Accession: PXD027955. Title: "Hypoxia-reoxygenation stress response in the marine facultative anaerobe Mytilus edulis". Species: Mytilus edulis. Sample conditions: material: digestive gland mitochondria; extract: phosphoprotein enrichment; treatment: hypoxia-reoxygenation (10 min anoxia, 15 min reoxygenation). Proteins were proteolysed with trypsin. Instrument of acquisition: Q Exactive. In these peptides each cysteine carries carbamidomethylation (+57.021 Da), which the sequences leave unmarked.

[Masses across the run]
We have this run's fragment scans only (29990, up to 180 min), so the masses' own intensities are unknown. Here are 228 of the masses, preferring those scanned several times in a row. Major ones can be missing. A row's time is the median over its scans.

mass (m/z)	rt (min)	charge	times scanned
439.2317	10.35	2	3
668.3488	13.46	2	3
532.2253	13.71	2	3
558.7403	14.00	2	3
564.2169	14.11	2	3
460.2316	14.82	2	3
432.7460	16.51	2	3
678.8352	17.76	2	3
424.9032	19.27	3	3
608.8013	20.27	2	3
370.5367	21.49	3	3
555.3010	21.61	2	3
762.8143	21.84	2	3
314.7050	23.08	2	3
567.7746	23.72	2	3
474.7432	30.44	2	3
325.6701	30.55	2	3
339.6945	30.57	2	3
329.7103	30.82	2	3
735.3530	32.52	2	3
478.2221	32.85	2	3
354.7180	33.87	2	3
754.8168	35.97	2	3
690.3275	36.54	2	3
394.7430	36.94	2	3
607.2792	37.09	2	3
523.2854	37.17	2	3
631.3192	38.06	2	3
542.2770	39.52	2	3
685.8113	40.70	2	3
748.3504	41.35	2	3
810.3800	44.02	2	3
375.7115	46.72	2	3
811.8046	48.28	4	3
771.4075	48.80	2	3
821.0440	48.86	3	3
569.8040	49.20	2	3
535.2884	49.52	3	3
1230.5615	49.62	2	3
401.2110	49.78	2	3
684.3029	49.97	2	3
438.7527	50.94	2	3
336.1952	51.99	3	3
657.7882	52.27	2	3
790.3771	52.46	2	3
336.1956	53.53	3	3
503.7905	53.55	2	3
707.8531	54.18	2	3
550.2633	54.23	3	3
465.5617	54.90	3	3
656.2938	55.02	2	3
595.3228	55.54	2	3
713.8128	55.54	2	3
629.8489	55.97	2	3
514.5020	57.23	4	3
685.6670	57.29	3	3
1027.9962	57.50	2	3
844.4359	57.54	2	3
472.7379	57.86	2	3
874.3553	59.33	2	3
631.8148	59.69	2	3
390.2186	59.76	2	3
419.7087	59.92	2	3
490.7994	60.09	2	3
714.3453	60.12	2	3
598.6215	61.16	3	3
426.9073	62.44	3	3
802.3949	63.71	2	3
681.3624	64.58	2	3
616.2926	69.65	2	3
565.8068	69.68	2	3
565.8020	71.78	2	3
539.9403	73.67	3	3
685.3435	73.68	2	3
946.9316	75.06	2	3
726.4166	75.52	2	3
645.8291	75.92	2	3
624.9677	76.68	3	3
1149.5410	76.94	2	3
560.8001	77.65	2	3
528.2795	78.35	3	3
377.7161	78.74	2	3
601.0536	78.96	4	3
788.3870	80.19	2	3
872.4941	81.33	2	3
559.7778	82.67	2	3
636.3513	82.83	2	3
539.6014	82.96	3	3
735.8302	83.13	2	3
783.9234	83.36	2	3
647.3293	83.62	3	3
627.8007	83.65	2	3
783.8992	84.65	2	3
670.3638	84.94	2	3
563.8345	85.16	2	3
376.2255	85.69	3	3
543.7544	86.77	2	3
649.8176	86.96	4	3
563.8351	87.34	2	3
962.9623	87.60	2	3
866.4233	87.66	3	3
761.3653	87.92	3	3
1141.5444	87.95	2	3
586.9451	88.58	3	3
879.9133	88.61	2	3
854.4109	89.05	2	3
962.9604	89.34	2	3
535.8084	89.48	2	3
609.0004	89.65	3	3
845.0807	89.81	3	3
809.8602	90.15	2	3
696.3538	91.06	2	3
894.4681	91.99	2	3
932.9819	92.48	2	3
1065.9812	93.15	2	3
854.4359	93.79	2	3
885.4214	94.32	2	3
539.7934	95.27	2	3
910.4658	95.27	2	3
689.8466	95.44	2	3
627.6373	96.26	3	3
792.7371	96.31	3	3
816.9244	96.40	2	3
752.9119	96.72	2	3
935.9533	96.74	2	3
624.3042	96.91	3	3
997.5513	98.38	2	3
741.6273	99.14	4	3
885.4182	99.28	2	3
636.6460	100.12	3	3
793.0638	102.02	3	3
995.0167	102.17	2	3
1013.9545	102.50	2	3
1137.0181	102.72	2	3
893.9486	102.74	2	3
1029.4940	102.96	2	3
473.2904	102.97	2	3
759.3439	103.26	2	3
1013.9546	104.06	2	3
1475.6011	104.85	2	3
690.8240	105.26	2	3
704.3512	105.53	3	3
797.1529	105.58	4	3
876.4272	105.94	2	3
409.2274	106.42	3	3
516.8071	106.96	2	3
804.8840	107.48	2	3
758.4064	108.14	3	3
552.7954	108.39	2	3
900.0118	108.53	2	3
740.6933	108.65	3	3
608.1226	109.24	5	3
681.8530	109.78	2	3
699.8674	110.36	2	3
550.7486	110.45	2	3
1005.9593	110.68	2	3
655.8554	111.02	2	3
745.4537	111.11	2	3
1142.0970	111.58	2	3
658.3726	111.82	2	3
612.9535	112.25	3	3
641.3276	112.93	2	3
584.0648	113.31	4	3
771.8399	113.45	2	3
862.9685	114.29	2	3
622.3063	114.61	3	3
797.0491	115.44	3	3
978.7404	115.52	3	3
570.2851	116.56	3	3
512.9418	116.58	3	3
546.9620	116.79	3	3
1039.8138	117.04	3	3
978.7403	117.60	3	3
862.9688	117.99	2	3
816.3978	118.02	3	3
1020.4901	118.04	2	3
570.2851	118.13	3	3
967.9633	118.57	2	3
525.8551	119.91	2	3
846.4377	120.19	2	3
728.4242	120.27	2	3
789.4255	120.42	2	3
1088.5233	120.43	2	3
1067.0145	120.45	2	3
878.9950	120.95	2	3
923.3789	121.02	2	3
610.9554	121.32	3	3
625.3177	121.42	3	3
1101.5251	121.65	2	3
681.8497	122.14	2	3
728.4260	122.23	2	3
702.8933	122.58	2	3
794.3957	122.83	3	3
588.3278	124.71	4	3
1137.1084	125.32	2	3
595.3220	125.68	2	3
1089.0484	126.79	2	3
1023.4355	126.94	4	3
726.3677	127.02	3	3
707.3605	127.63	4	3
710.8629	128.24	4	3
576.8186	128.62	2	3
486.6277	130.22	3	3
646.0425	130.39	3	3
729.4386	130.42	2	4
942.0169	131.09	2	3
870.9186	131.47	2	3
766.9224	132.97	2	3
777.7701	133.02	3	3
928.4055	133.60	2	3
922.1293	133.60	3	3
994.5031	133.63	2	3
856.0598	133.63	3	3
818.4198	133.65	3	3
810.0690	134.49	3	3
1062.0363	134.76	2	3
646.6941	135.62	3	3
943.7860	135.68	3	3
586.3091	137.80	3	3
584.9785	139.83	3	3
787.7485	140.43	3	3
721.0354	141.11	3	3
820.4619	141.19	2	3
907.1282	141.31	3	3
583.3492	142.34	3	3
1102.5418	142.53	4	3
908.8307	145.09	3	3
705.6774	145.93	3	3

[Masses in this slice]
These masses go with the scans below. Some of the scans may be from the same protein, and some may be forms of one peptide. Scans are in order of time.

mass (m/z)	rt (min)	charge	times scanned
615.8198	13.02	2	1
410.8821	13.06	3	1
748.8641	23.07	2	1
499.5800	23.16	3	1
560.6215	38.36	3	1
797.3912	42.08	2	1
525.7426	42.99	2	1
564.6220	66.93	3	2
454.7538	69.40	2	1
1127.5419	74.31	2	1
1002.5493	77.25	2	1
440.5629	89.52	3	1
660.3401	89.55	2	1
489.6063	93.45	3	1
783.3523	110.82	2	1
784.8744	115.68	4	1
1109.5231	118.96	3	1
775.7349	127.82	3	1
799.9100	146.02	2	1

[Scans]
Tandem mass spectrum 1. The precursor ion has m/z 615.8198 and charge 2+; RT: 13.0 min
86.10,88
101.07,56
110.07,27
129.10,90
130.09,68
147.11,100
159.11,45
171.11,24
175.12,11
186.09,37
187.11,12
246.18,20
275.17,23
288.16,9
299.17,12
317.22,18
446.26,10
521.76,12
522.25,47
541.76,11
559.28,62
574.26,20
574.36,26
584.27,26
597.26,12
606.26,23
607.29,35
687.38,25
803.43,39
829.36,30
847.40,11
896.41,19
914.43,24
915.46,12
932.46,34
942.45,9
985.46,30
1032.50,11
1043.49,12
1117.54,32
Labelled peaks: y1 +K (147.11), y2 +V (246.18), y3 +A (317.22), y4 +E (446.26), y5 +K (574.36), y7 +ND (803.43), y8 +E (932.46), y10 +GQ (1117.54), y10²⁺ (559.28), b2 +LG (171.11), b3 +Q (299.17), b9 (985.46), y1-H2O (129.10), y1-NH3 (130.09), y9-H2O²⁺ (521.76), y9-NH3²⁺ (522.25), b8-H2O (896.41), internal GQ (186.09), Imm-L/I (86.10), Imm-Q (101.07)
Interpretation: LGQENDKEAVK
Reliability: 99%
From: NCKAP1 (MEDL_45277, A0A8S3TV25)

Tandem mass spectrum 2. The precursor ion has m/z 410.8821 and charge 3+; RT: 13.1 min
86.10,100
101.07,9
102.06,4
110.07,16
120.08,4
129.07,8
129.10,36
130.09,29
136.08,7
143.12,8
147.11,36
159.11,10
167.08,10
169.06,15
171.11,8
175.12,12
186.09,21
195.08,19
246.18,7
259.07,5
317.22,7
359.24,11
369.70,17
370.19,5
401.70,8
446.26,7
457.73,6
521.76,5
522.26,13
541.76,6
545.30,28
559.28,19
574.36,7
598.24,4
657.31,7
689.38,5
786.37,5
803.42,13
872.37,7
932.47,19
The same neutral mass as scan 1, at another charge and at about the same time. The peaks in common include scan 1's y1, y2, y3, y4, y5, y7, y8 and y10²⁺.
Labelled peaks: y1 +K (147.11), y2 +V (246.18), y3 +A (317.22), y3²⁺ (159.11), y4 +E (446.26), y5 +K (574.36), y6 +D (689.38), y7 +N (803.42), y8 +E (932.47), y10²⁺ +GQ (559.28), b2 +LG (171.11), y1-H2O (129.10), y1-NH3 (130.09), y8-H2O²⁺ (457.73), y9-H2O²⁺ (521.76), y9-NH3²⁺ (522.26), a2 (143.12), internal GQ (186.09), Imm-L/I (86.10), Imm-Q (101.07), Imm-E (102.06)
Interpretation: LGQENDKEAVK
Reliability: 99%
From: NCKAP1 (MEDL_45277, A0A8S3TV25)

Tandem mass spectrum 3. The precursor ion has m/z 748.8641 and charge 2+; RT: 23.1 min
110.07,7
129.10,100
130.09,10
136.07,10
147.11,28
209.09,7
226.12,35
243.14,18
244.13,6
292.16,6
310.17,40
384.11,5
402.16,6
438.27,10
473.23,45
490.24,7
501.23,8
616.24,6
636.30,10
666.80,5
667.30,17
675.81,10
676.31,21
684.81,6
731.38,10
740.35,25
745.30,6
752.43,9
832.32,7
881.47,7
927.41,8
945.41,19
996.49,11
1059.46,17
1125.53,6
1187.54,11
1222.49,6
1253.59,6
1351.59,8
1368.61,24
Labelled peaks: y1 +K (147.11), y2 +Y (310.17), y3 +K (438.27), y6 +SLN (752.43), y7 +E (881.47), y8 +D (996.49), y9 +E (1125.53), y10 +Q (1253.59), y11 +D (1368.61), y11²⁺ (684.81), b2 +KD (244.13), b4 +QE (501.23), b6 +DE (745.30), b7 +S (832.32), b8 +L (945.41), b9 +N (1059.46), b10 +K (1187.54), b11²⁺ +Y (675.81), y1-H2O (129.10), y1-NH3 (130.09), y2-H2O (292.16), y8-NH3²⁺ (490.24), y11-NH3 (1351.59), y11-NH3²⁺ (676.31), b2-H2O (226.12), b8-H2O (927.41), b11-H2O²⁺ (666.80), b11-NH3²⁺ (667.30), a4 (473.23), prec-NH3²⁺ (740.35), internal NK (243.14), Imm-Y (136.07)
Interpretation: KDQEDESLNKYK
Reliability: 99%
From: ARHGDI (MEDL_63988, A0A8S3VBZ6)

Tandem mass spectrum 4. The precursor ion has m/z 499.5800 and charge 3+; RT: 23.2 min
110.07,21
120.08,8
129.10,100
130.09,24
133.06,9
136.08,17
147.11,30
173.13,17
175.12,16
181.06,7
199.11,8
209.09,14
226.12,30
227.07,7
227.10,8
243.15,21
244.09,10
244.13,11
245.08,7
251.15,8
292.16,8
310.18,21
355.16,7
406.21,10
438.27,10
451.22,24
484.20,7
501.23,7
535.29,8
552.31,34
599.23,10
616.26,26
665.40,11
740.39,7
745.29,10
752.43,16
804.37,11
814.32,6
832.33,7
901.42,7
The same neutral mass as scan 3, in a different charge state and at about the same time. The peaks in common include that scan's b2, b4, b6, b7, y1, y2, y3 and y6.
Labelled peaks: y1 +K (147.11), y2 +Y (310.18), y3 +K (438.27), y4 +N (552.31), y5 +L (665.40), y6 +S (752.43), b2 +KD (244.13), b4 +QE (501.23), b5 +D (616.26), b6 +E (745.29), b7 +S (832.33), y1-H2O (129.10), y1-NH3 (130.09), y2-H2O (292.16), b2-H2O (226.12), b2-NH3 (227.10), b3-NH3 (355.16), b4-NH3 (484.20), b5-NH3 (599.23), b7-H2O (814.32), internal ED-H2O (227.07), internal NK (243.15), internal DQ (244.09), internal ED (245.08), internal NKY (406.21), Imm-Y (136.08)
Interpretation: KDQEDESLNKYK
Reliability: 99%
From: ARHGDI (MEDL_63988, A0A8S3VBZ6)

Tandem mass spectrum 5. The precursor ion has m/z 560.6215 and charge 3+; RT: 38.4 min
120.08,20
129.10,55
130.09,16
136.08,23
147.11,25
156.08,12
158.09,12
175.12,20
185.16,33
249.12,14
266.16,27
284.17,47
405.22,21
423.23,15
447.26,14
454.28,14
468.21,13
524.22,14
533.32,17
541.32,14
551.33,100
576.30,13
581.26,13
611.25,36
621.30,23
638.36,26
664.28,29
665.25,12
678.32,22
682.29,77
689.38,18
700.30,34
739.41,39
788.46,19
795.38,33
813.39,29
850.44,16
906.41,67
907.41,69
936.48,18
Labelled peaks: y1 +K (147.11), y2 +H (284.17), y4 +GI (454.28), y5 +P (551.33), y6 +S (638.36), y7 +T (739.41), b6 (700.30), b7 +L (813.39), y1-H2O (129.10), y1-NH3 (130.09), y2-H2O (266.16), y8-NH3 (850.44), b4-H2O (524.22), b5-H2O (611.25), b6-H2O (682.29), b7-H2O (795.38), a2 (249.12), internal PGIH (405.22), Imm-F (120.08)
Interpretation: EFQHSALQTSPGIHK
Reliability: 99%
From: NCKAP1 (MEDL_45277, A0A8S3TV25)

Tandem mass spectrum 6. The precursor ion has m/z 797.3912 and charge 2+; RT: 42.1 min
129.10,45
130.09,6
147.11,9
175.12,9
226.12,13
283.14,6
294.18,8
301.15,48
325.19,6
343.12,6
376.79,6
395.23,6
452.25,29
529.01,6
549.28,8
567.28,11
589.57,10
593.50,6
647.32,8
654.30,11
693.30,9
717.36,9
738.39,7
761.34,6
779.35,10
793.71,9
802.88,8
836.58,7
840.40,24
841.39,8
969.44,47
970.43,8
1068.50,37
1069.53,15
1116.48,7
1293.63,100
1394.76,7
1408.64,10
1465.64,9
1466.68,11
Labelled peaks: y1 +R (175.12), y4 +CTI (549.28), y6 +YQ (840.40), y7 +E (969.44), y8 +V (1068.50), y10 +PQ (1293.63), y10²⁺ (647.32), y11 +D (1408.64), b3 +KGD (301.15), b3-H2O (283.14), internal PQ (226.12), internal PQV (325.19)
Interpretation: KGDPQVEYQCTIR
Reliability: 99%
From: FERM domain-containing protein (MEDL_69040, A0A8S3VI75)

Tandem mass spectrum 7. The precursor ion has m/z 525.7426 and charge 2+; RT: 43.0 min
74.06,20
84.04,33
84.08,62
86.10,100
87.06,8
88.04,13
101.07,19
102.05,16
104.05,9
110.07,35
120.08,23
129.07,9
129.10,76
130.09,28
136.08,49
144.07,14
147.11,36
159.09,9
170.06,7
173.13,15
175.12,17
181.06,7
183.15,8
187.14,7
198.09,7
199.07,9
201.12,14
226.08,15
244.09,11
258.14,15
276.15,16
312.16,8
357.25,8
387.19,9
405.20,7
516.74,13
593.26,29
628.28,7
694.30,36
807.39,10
Labelled peaks: y1 +K (147.11), y2 +E (276.15), y3 +E (405.20), y5 +GM (593.26), y6 +T (694.30), y7 +I (807.39), b2 +QD (244.09), y1-H2O (129.10), y1-NH3 (130.09), y2-H2O (258.14), y3-H2O (387.19), b2-H2O (226.08), b6-H2O (628.28), a1 (101.07), prec-H2O²⁺ (516.74), Imm-T (74.06), Imm-E-H2O (84.04), Imm-K-NH3 (84.08), Imm-L/I (86.10), Imm-D (88.04), Imm-E (102.05), Imm-M (104.05)
Interpretation: QDITGMEEK
Reliability: 99%
From: Transmembrane and coiled-coil domains protein 1 (MEDL_46709, A0A8S3TKD1)

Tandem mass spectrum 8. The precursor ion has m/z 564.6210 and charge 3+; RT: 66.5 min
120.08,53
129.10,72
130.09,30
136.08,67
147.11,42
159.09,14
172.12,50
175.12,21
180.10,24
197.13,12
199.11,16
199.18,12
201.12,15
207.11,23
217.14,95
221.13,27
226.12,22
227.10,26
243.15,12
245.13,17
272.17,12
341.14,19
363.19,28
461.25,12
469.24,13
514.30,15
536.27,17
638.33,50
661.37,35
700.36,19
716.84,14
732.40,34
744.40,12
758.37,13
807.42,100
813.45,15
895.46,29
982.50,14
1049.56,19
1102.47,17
Labelled peaks: y1 +K (147.11), y3 +SE (363.19), y7 (807.42), y9 +NK (1049.56), y11²⁺ +PE (638.33), b2 +ML (245.13), y1-H2O (129.10), y1-NH3 (130.09), a2 (217.14), internal NPE (341.14), internal PENK (469.24), Imm-F (120.08)
Interpretation: MLGNPENKPSFLSEK selected as M+1
Reliability: 90%
From: NCKAP1 (MEDL_45277, A0A8S3TV25)

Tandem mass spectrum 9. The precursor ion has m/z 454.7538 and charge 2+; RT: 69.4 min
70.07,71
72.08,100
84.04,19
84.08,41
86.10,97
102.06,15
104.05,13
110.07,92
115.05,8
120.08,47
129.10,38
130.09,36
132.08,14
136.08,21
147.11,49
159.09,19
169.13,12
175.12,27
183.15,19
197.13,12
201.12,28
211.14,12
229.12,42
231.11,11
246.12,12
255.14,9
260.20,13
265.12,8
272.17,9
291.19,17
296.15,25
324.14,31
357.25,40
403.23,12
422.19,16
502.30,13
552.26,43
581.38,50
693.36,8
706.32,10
Labelled peaks: y1 +K (147.11), y2 +L (260.20), y3 +P (357.25), b2 +HW (324.14), b4 +LD (552.26), y1-H2O (129.10), y1-NH3 (130.09), a2 (296.15), internal PL-CO (183.15), internal LD-CO (201.12), internal PL (211.14), internal LD (229.12), Imm-P (70.07), Imm-K-NH3 (84.08), Imm-L/I (86.10), Imm-H (110.07), Imm-W (159.09)
Interpretation: HWLDPLK
Reliability: 99%
From: FERM domain-containing protein (MEDL_69040, A0A8S3VI75)

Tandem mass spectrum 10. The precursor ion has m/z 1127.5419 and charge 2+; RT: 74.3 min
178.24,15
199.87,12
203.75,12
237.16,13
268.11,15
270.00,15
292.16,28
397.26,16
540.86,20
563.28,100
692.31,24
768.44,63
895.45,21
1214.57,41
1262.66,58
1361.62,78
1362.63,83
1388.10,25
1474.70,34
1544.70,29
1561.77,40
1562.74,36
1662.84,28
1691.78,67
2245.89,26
Labelled peaks: y3 +HLK (397.26), y6 +KNE (768.44), y10 (1214.57), y11 +F (1361.62), y12 +L (1474.70), y13 +S (1561.77), y15²⁺ +VE (895.45), b5 (563.28), b6 +E (692.31), y13-NH3 (1544.70), internal YK (292.16), y11+i (1362.63)
Interpretation: GDYKVESLFTDDDKNEHLK selected as M+1
Reliability: 90%
From: ARHGDI (MEDL_63988, A0A8S3VBZ6)

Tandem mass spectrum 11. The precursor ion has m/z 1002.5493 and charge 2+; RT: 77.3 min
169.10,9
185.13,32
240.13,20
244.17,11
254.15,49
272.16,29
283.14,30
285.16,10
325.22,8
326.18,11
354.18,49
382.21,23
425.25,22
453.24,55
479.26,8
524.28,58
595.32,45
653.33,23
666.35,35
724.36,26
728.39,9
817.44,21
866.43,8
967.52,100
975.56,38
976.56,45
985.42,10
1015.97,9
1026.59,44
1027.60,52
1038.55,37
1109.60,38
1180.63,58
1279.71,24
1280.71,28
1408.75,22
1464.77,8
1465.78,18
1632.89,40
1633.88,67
Labelled peaks: y2 +PK (244.17), y8 (728.39), y11 +PAA (967.52), y12 +A (1038.55), y13 +A (1109.60), y14 +A (1180.63), y15 +V (1279.71), y18 +GGA (1464.77), y20 +PA (1632.89), b2 +LA (185.13), b3 +S (272.16), b3-H2O (254.15), internal AAP (240.13), internal PAGG (283.14), internal GGAV (285.16), internal PAGGA (354.18), internal PAAAA (382.21), internal PAGGAV (453.24), y15+i (1280.71), y18+i (1465.78), y20+i (1633.88)
Interpretation: LASVPAGGAVAAAPAAAAAAEAPK selected as M+1
Reliability: 90%
From: Large ribosomal subunit protein P2 (MEDL_43141, A0A8S3T991)

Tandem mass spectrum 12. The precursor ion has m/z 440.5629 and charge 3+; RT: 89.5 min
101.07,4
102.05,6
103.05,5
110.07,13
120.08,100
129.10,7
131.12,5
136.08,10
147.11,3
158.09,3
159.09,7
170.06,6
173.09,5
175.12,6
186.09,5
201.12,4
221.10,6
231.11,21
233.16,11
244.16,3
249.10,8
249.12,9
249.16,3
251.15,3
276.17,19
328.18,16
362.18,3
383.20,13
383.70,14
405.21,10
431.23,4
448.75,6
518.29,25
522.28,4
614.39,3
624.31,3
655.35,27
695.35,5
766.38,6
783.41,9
Labelled peaks: y1 +R (175.12), y2 +T (276.17), y3 +E (405.21), y4 +L (518.29), y5 +H (655.35), y5²⁺ (328.18), y6 +Q (783.41), y7²⁺ +L (448.75), y8²⁺ +F (522.28), y1-NH3 (158.09), y6-NH3 (766.38), y6-H2O²⁺ (383.20), y6-NH3²⁺ (383.70), a1 (102.05), a2 (249.12), internal HL (251.15), Imm-Q (101.07), Imm-H (110.07), Imm-F (120.08)
Interpretation: EFFLQHLETR
Reliability: 99%
From: NCKAP1 (MEDL_45277, A0A8S3TV25)

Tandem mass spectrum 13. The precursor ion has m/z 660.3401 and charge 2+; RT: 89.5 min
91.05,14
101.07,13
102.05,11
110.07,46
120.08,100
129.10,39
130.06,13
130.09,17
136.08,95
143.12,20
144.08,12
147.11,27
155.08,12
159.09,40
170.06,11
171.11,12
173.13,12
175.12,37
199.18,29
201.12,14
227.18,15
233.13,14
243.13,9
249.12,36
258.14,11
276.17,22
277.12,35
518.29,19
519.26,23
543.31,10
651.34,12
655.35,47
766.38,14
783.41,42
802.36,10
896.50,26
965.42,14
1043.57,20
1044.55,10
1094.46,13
The same neutral mass as scan 12, at another charge and at about the same time. The peaks in common include scan 12's y1, y2, y4, y5 and y6.
Labelled peaks: y1 +R (175.12), y2 +T (276.17), y4 +LE (518.29), y5 +H (655.35), y6 +Q (783.41), y7 +L (896.50), y8 +F (1043.57), b2 +EF (277.12), y6-NH3 (766.38), b4-H2O (519.26), a1 (102.05), a2 (249.12), prec-H2O²⁺ (651.34), internal LE (243.13), Imm-Q (101.07), Imm-H (110.07), Imm-F (120.08)
Interpretation: EFFLQHLETR
Reliability: 99%
From: NCKAP1 (MEDL_45277, A0A8S3TV25)

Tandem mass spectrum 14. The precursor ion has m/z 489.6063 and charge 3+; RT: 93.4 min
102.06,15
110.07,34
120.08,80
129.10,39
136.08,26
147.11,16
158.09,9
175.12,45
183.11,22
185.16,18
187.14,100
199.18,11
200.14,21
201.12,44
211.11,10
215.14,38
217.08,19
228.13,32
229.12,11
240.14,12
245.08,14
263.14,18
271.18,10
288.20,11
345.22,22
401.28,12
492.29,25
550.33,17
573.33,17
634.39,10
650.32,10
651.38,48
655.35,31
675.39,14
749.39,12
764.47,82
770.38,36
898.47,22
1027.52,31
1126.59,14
Labelled peaks: y1 +R (175.12), y2 +L (288.20), y3 +G (345.22), y4 +F (492.29), y5 +Y (655.35), y6 +D (770.38), y7 +K (898.47), y8 +E (1027.52), y9 +V (1126.59), b2 +LN (228.13), y1-NH3 (158.09), y2-NH3 (271.18), b2-NH3 (211.11), a2 (200.14), internal VE-CO (201.12), internal VE (229.12), Imm-E (102.06), Imm-F (120.08), Imm-Y (136.08)
Interpretation: LNLVEKDYFGLR
Reliability: 99%
From: FERM domain-containing protein (MEDL_69040, A0A8S3VI75)

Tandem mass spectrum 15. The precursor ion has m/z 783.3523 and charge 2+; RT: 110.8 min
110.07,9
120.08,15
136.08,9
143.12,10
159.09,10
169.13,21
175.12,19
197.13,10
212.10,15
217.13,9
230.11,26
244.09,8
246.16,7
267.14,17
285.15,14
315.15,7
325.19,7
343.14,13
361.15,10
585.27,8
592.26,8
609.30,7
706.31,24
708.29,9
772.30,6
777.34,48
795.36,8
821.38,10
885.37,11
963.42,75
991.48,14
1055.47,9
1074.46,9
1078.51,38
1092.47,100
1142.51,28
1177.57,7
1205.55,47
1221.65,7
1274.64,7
Labelled peaks: y1 +R (175.12), y2 +A (246.16), y4 +CW (592.26), y5 +N (706.31), y6 +A (777.34), y7 +W (963.42), y8 +E (1092.47), y9 +I (1205.55), b3 +AGT (230.11), b4 +M (361.15), y8-H2O (1074.46), b3-H2O (212.10), b4-H2O (343.14), b6-H2O (585.27), Imm-W (159.09)
Interpretation: AGTMIEWANCWAR
Reliability: 99%
From: Protein NipSnap homolog 1,Protein NipSnap homolog 2,Protein NipSnap (MEDL_18451, A0A8S3R5M2)

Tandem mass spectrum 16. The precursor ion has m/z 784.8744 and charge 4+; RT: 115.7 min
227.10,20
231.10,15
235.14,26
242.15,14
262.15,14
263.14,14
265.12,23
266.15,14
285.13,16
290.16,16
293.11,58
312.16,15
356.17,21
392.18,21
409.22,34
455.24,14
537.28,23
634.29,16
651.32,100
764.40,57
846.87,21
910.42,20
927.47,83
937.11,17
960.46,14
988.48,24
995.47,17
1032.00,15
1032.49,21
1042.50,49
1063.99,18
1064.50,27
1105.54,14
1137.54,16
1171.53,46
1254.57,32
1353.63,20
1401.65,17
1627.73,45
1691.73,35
Labelled peaks: y2 +SR (262.15), y3 +F (409.22), y4 +Q (537.28), y5 +N (651.32), y6 +L (764.40), y7 +Y (927.47), y8 +D (1042.50), y9 +E (1171.53), y13 (1691.73), y14²⁺ +K (910.42), y16²⁺ +AV (995.47), y17²⁺ +H (1063.99), y18²⁺ +F (1137.54), b2 +ET (231.10), y5-NH3 (634.29), y10-CH4SO (1254.57), y11-CH4SO (1401.65), y13-CH4SO (1627.73), y17-CH4SO²⁺ (1032.00), y18-CH4SO²⁺ (1105.54), b3-H2O (312.16), internal PE (227.10), internal VY-CO (235.14), internal IQ (242.15), internal VY (263.14), internal YE-CO (265.12), internal FH (285.13), internal YE (293.11), internal FHA (356.17), internal VYE (392.18), internal FHAV (455.24), y17-CH4SO²⁺+i (1032.49), y17²⁺+i (1064.50)
Interpretation: ETVYEIQFHAVKPEFM[+15.9949]EDYLNQFSR
Reliability: 99%
From: Protein NipSnap homolog 1,Protein NipSnap homolog 2,Protein NipSnap (MEDL_18451, A0A8S3R5M2)

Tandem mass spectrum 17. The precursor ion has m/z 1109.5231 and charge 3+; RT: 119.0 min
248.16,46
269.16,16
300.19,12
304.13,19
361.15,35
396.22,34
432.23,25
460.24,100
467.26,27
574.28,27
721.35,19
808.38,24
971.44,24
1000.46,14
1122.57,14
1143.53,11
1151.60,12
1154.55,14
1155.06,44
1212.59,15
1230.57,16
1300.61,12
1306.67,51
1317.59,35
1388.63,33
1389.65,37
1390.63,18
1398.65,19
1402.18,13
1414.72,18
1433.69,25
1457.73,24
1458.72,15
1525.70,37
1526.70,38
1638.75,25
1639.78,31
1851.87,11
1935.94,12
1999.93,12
Labelled peaks: no ion series assigned
Interpretation: no peptide assigned

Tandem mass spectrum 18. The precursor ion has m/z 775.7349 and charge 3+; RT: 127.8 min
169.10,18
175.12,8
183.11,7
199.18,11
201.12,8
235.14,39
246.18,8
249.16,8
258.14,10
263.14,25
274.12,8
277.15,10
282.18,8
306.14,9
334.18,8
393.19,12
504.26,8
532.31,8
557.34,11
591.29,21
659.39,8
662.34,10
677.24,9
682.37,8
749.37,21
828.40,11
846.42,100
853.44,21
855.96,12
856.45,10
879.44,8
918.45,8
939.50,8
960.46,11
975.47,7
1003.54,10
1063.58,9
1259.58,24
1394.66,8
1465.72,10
Labelled peaks: y4 (504.26), y5 +S (591.29), y6 +A (662.34), y7 +S (749.37), y8 +P (846.42), y9 +N (960.46), y13 (1259.58), b2 +YV (263.14), b3 +A (334.18), y2-H2O (258.14), y8-H2O (828.40), a2 (235.14), internal SL-H2O (183.11), internal SL (201.12), internal YL-CO (249.16), internal YL (277.15), internal AAY (306.14)
Interpretation: YVAAYLLASLGGNANPSASDLEK selected as M+1
Reliability: 90%
From: Large ribosomal subunit protein P2 (MEDL_43141, A0A8S3T991)

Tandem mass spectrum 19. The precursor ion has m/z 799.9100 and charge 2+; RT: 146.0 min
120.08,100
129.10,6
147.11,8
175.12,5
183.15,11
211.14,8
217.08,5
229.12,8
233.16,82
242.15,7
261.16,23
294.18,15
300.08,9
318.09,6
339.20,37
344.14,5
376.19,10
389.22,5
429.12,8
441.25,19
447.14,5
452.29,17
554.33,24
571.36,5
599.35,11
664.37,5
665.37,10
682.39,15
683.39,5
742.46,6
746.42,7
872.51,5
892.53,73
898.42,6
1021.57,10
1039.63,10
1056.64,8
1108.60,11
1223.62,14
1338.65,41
Labelled peaks: y1 +K (147.11), y2 +F (294.18), y3 +F (441.25), y4 +L (554.33), y5 +Q (682.39), y7 +PI (892.53), y8 +E (1021.57), y9 +S (1108.60), y10 +D (1223.62), y11 +D (1338.65), b2 +FL (261.16), b3 +D (376.19), y1-H2O (129.10), y5-NH3 (665.37), a2 (233.16), internal PI-CO (183.15), internal PI (211.14), internal SE (217.08), internal LD (229.12), internal IQ (242.15), internal DDS-H2O (300.08), internal DDS (318.09), internal PIQ (339.20), internal LDD (344.14), internal QLF (389.22), internal DDSE (447.14), internal PIQL (452.29), internal PIQLF (599.35), internal PIQLFF (746.42), Imm-F (120.08)
Interpretation: FLDDSEPIQLFFK
Reliability: 99%
From: FERM domain-containing protein (MEDL_69040, A0A8S3VI75)

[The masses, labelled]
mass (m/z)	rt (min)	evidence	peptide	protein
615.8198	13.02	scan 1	LGQENDKEAVK	NCKAP1 (A0A8S3TV25)
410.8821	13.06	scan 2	LGQENDKEAVK	NCKAP1 (A0A8S3TV25)
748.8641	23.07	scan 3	KDQEDESLNKYK	ARHGDI (A0A8S3VBZ6)
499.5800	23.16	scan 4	KDQEDESLNKYK	ARHGDI (A0A8S3VBZ6)
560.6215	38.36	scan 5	EFQHSALQTSPGIHK	NCKAP1 (A0A8S3TV25)
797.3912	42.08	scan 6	KGDPQVEYQCTIR	FERM domain-containing protein (A0A8S3VI75)
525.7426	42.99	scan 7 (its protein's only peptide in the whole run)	QDITGMEEK	Transmembrane and coiled-coil domains protein 1 (A0A8S3TKD1) (rests on one peptide)
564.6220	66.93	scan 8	MLGNPENKPSFLSEK selected as M+1	NCKAP1 (A0A8S3TV25)
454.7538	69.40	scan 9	HWLDPLK	FERM domain-containing protein (A0A8S3VI75)
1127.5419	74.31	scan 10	GDYKVESLFTDDDKNEHLK selected as M+1	ARHGDI (A0A8S3VBZ6)
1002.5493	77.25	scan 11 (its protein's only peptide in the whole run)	LASVPAGGAVAAAPAAAAAAEAPK selected as M+1	Large ribosomal subunit protein P2 (A0A8S3T991) (rests on one peptide)
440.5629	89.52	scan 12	EFFLQHLETR	NCKAP1 (A0A8S3TV25)
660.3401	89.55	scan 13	EFFLQHLETR	NCKAP1 (A0A8S3TV25)
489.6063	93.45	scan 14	LNLVEKDYFGLR	FERM domain-containing protein (A0A8S3VI75)
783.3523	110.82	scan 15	AGTMIEWANCWAR	Protein NipSnap homolog 1,Protein NipSnap homolog 2,Protein NipSnap (A0A8S3R5M2)
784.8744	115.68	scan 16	ETVYEIQFHAVKPEFM[+15.9949]EDYLNQFSR	Protein NipSnap homolog 1,Protein NipSnap homolog 2,Protein NipSnap (A0A8S3R5M2)
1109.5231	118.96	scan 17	unassigned	-
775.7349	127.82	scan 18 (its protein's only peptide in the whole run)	YVAAYLLASLGGNANPSASDLEK selected as M+1	Large ribosomal subunit protein P2 (A0A8S3T991) (rests on one peptide)
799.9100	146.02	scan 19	FLDDSEPIQLFFK	FERM domain-containing protein (A0A8S3VI75)

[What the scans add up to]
- Scans 1, 2, 5, 8, 12 and 13: 4 peptides of NCKAP1 (MEDL_45277, A0A8S3TV25). These scans cover residues 36-50, 283-297, 837-846 and 1235-1245 of its 1293 residues.
- Scans 3, 4 and 10: 2 peptides of ARHGDI (MEDL_63988, A0A8S3VBZ6). These scans cover residues 37-48 and 205-223 of its 235 residues.
- Scans 6, 9, 14 and 19: 4 peptides of FERM domain-containing protein (MEDL_69040, A0A8S3VI75). These scans cover residues 8-33, 49-60 and 69-75 of its 274 residues.
- Scans 11 and 18: 2 peptides of Large ribosomal subunit protein P2 (MEDL_43141, A0A8S3T991). These scans cover residues 360-382 and 419-442 of its 469 residues.
- Scans 15 and 16: 2 peptides of Protein NipSnap homolog 1,Protein NipSnap homolog 2,Protein NipSnap (MEDL_18451, A0A8S3R5M2). These scans cover residues 66-90 and 190-202 of its 280 residues.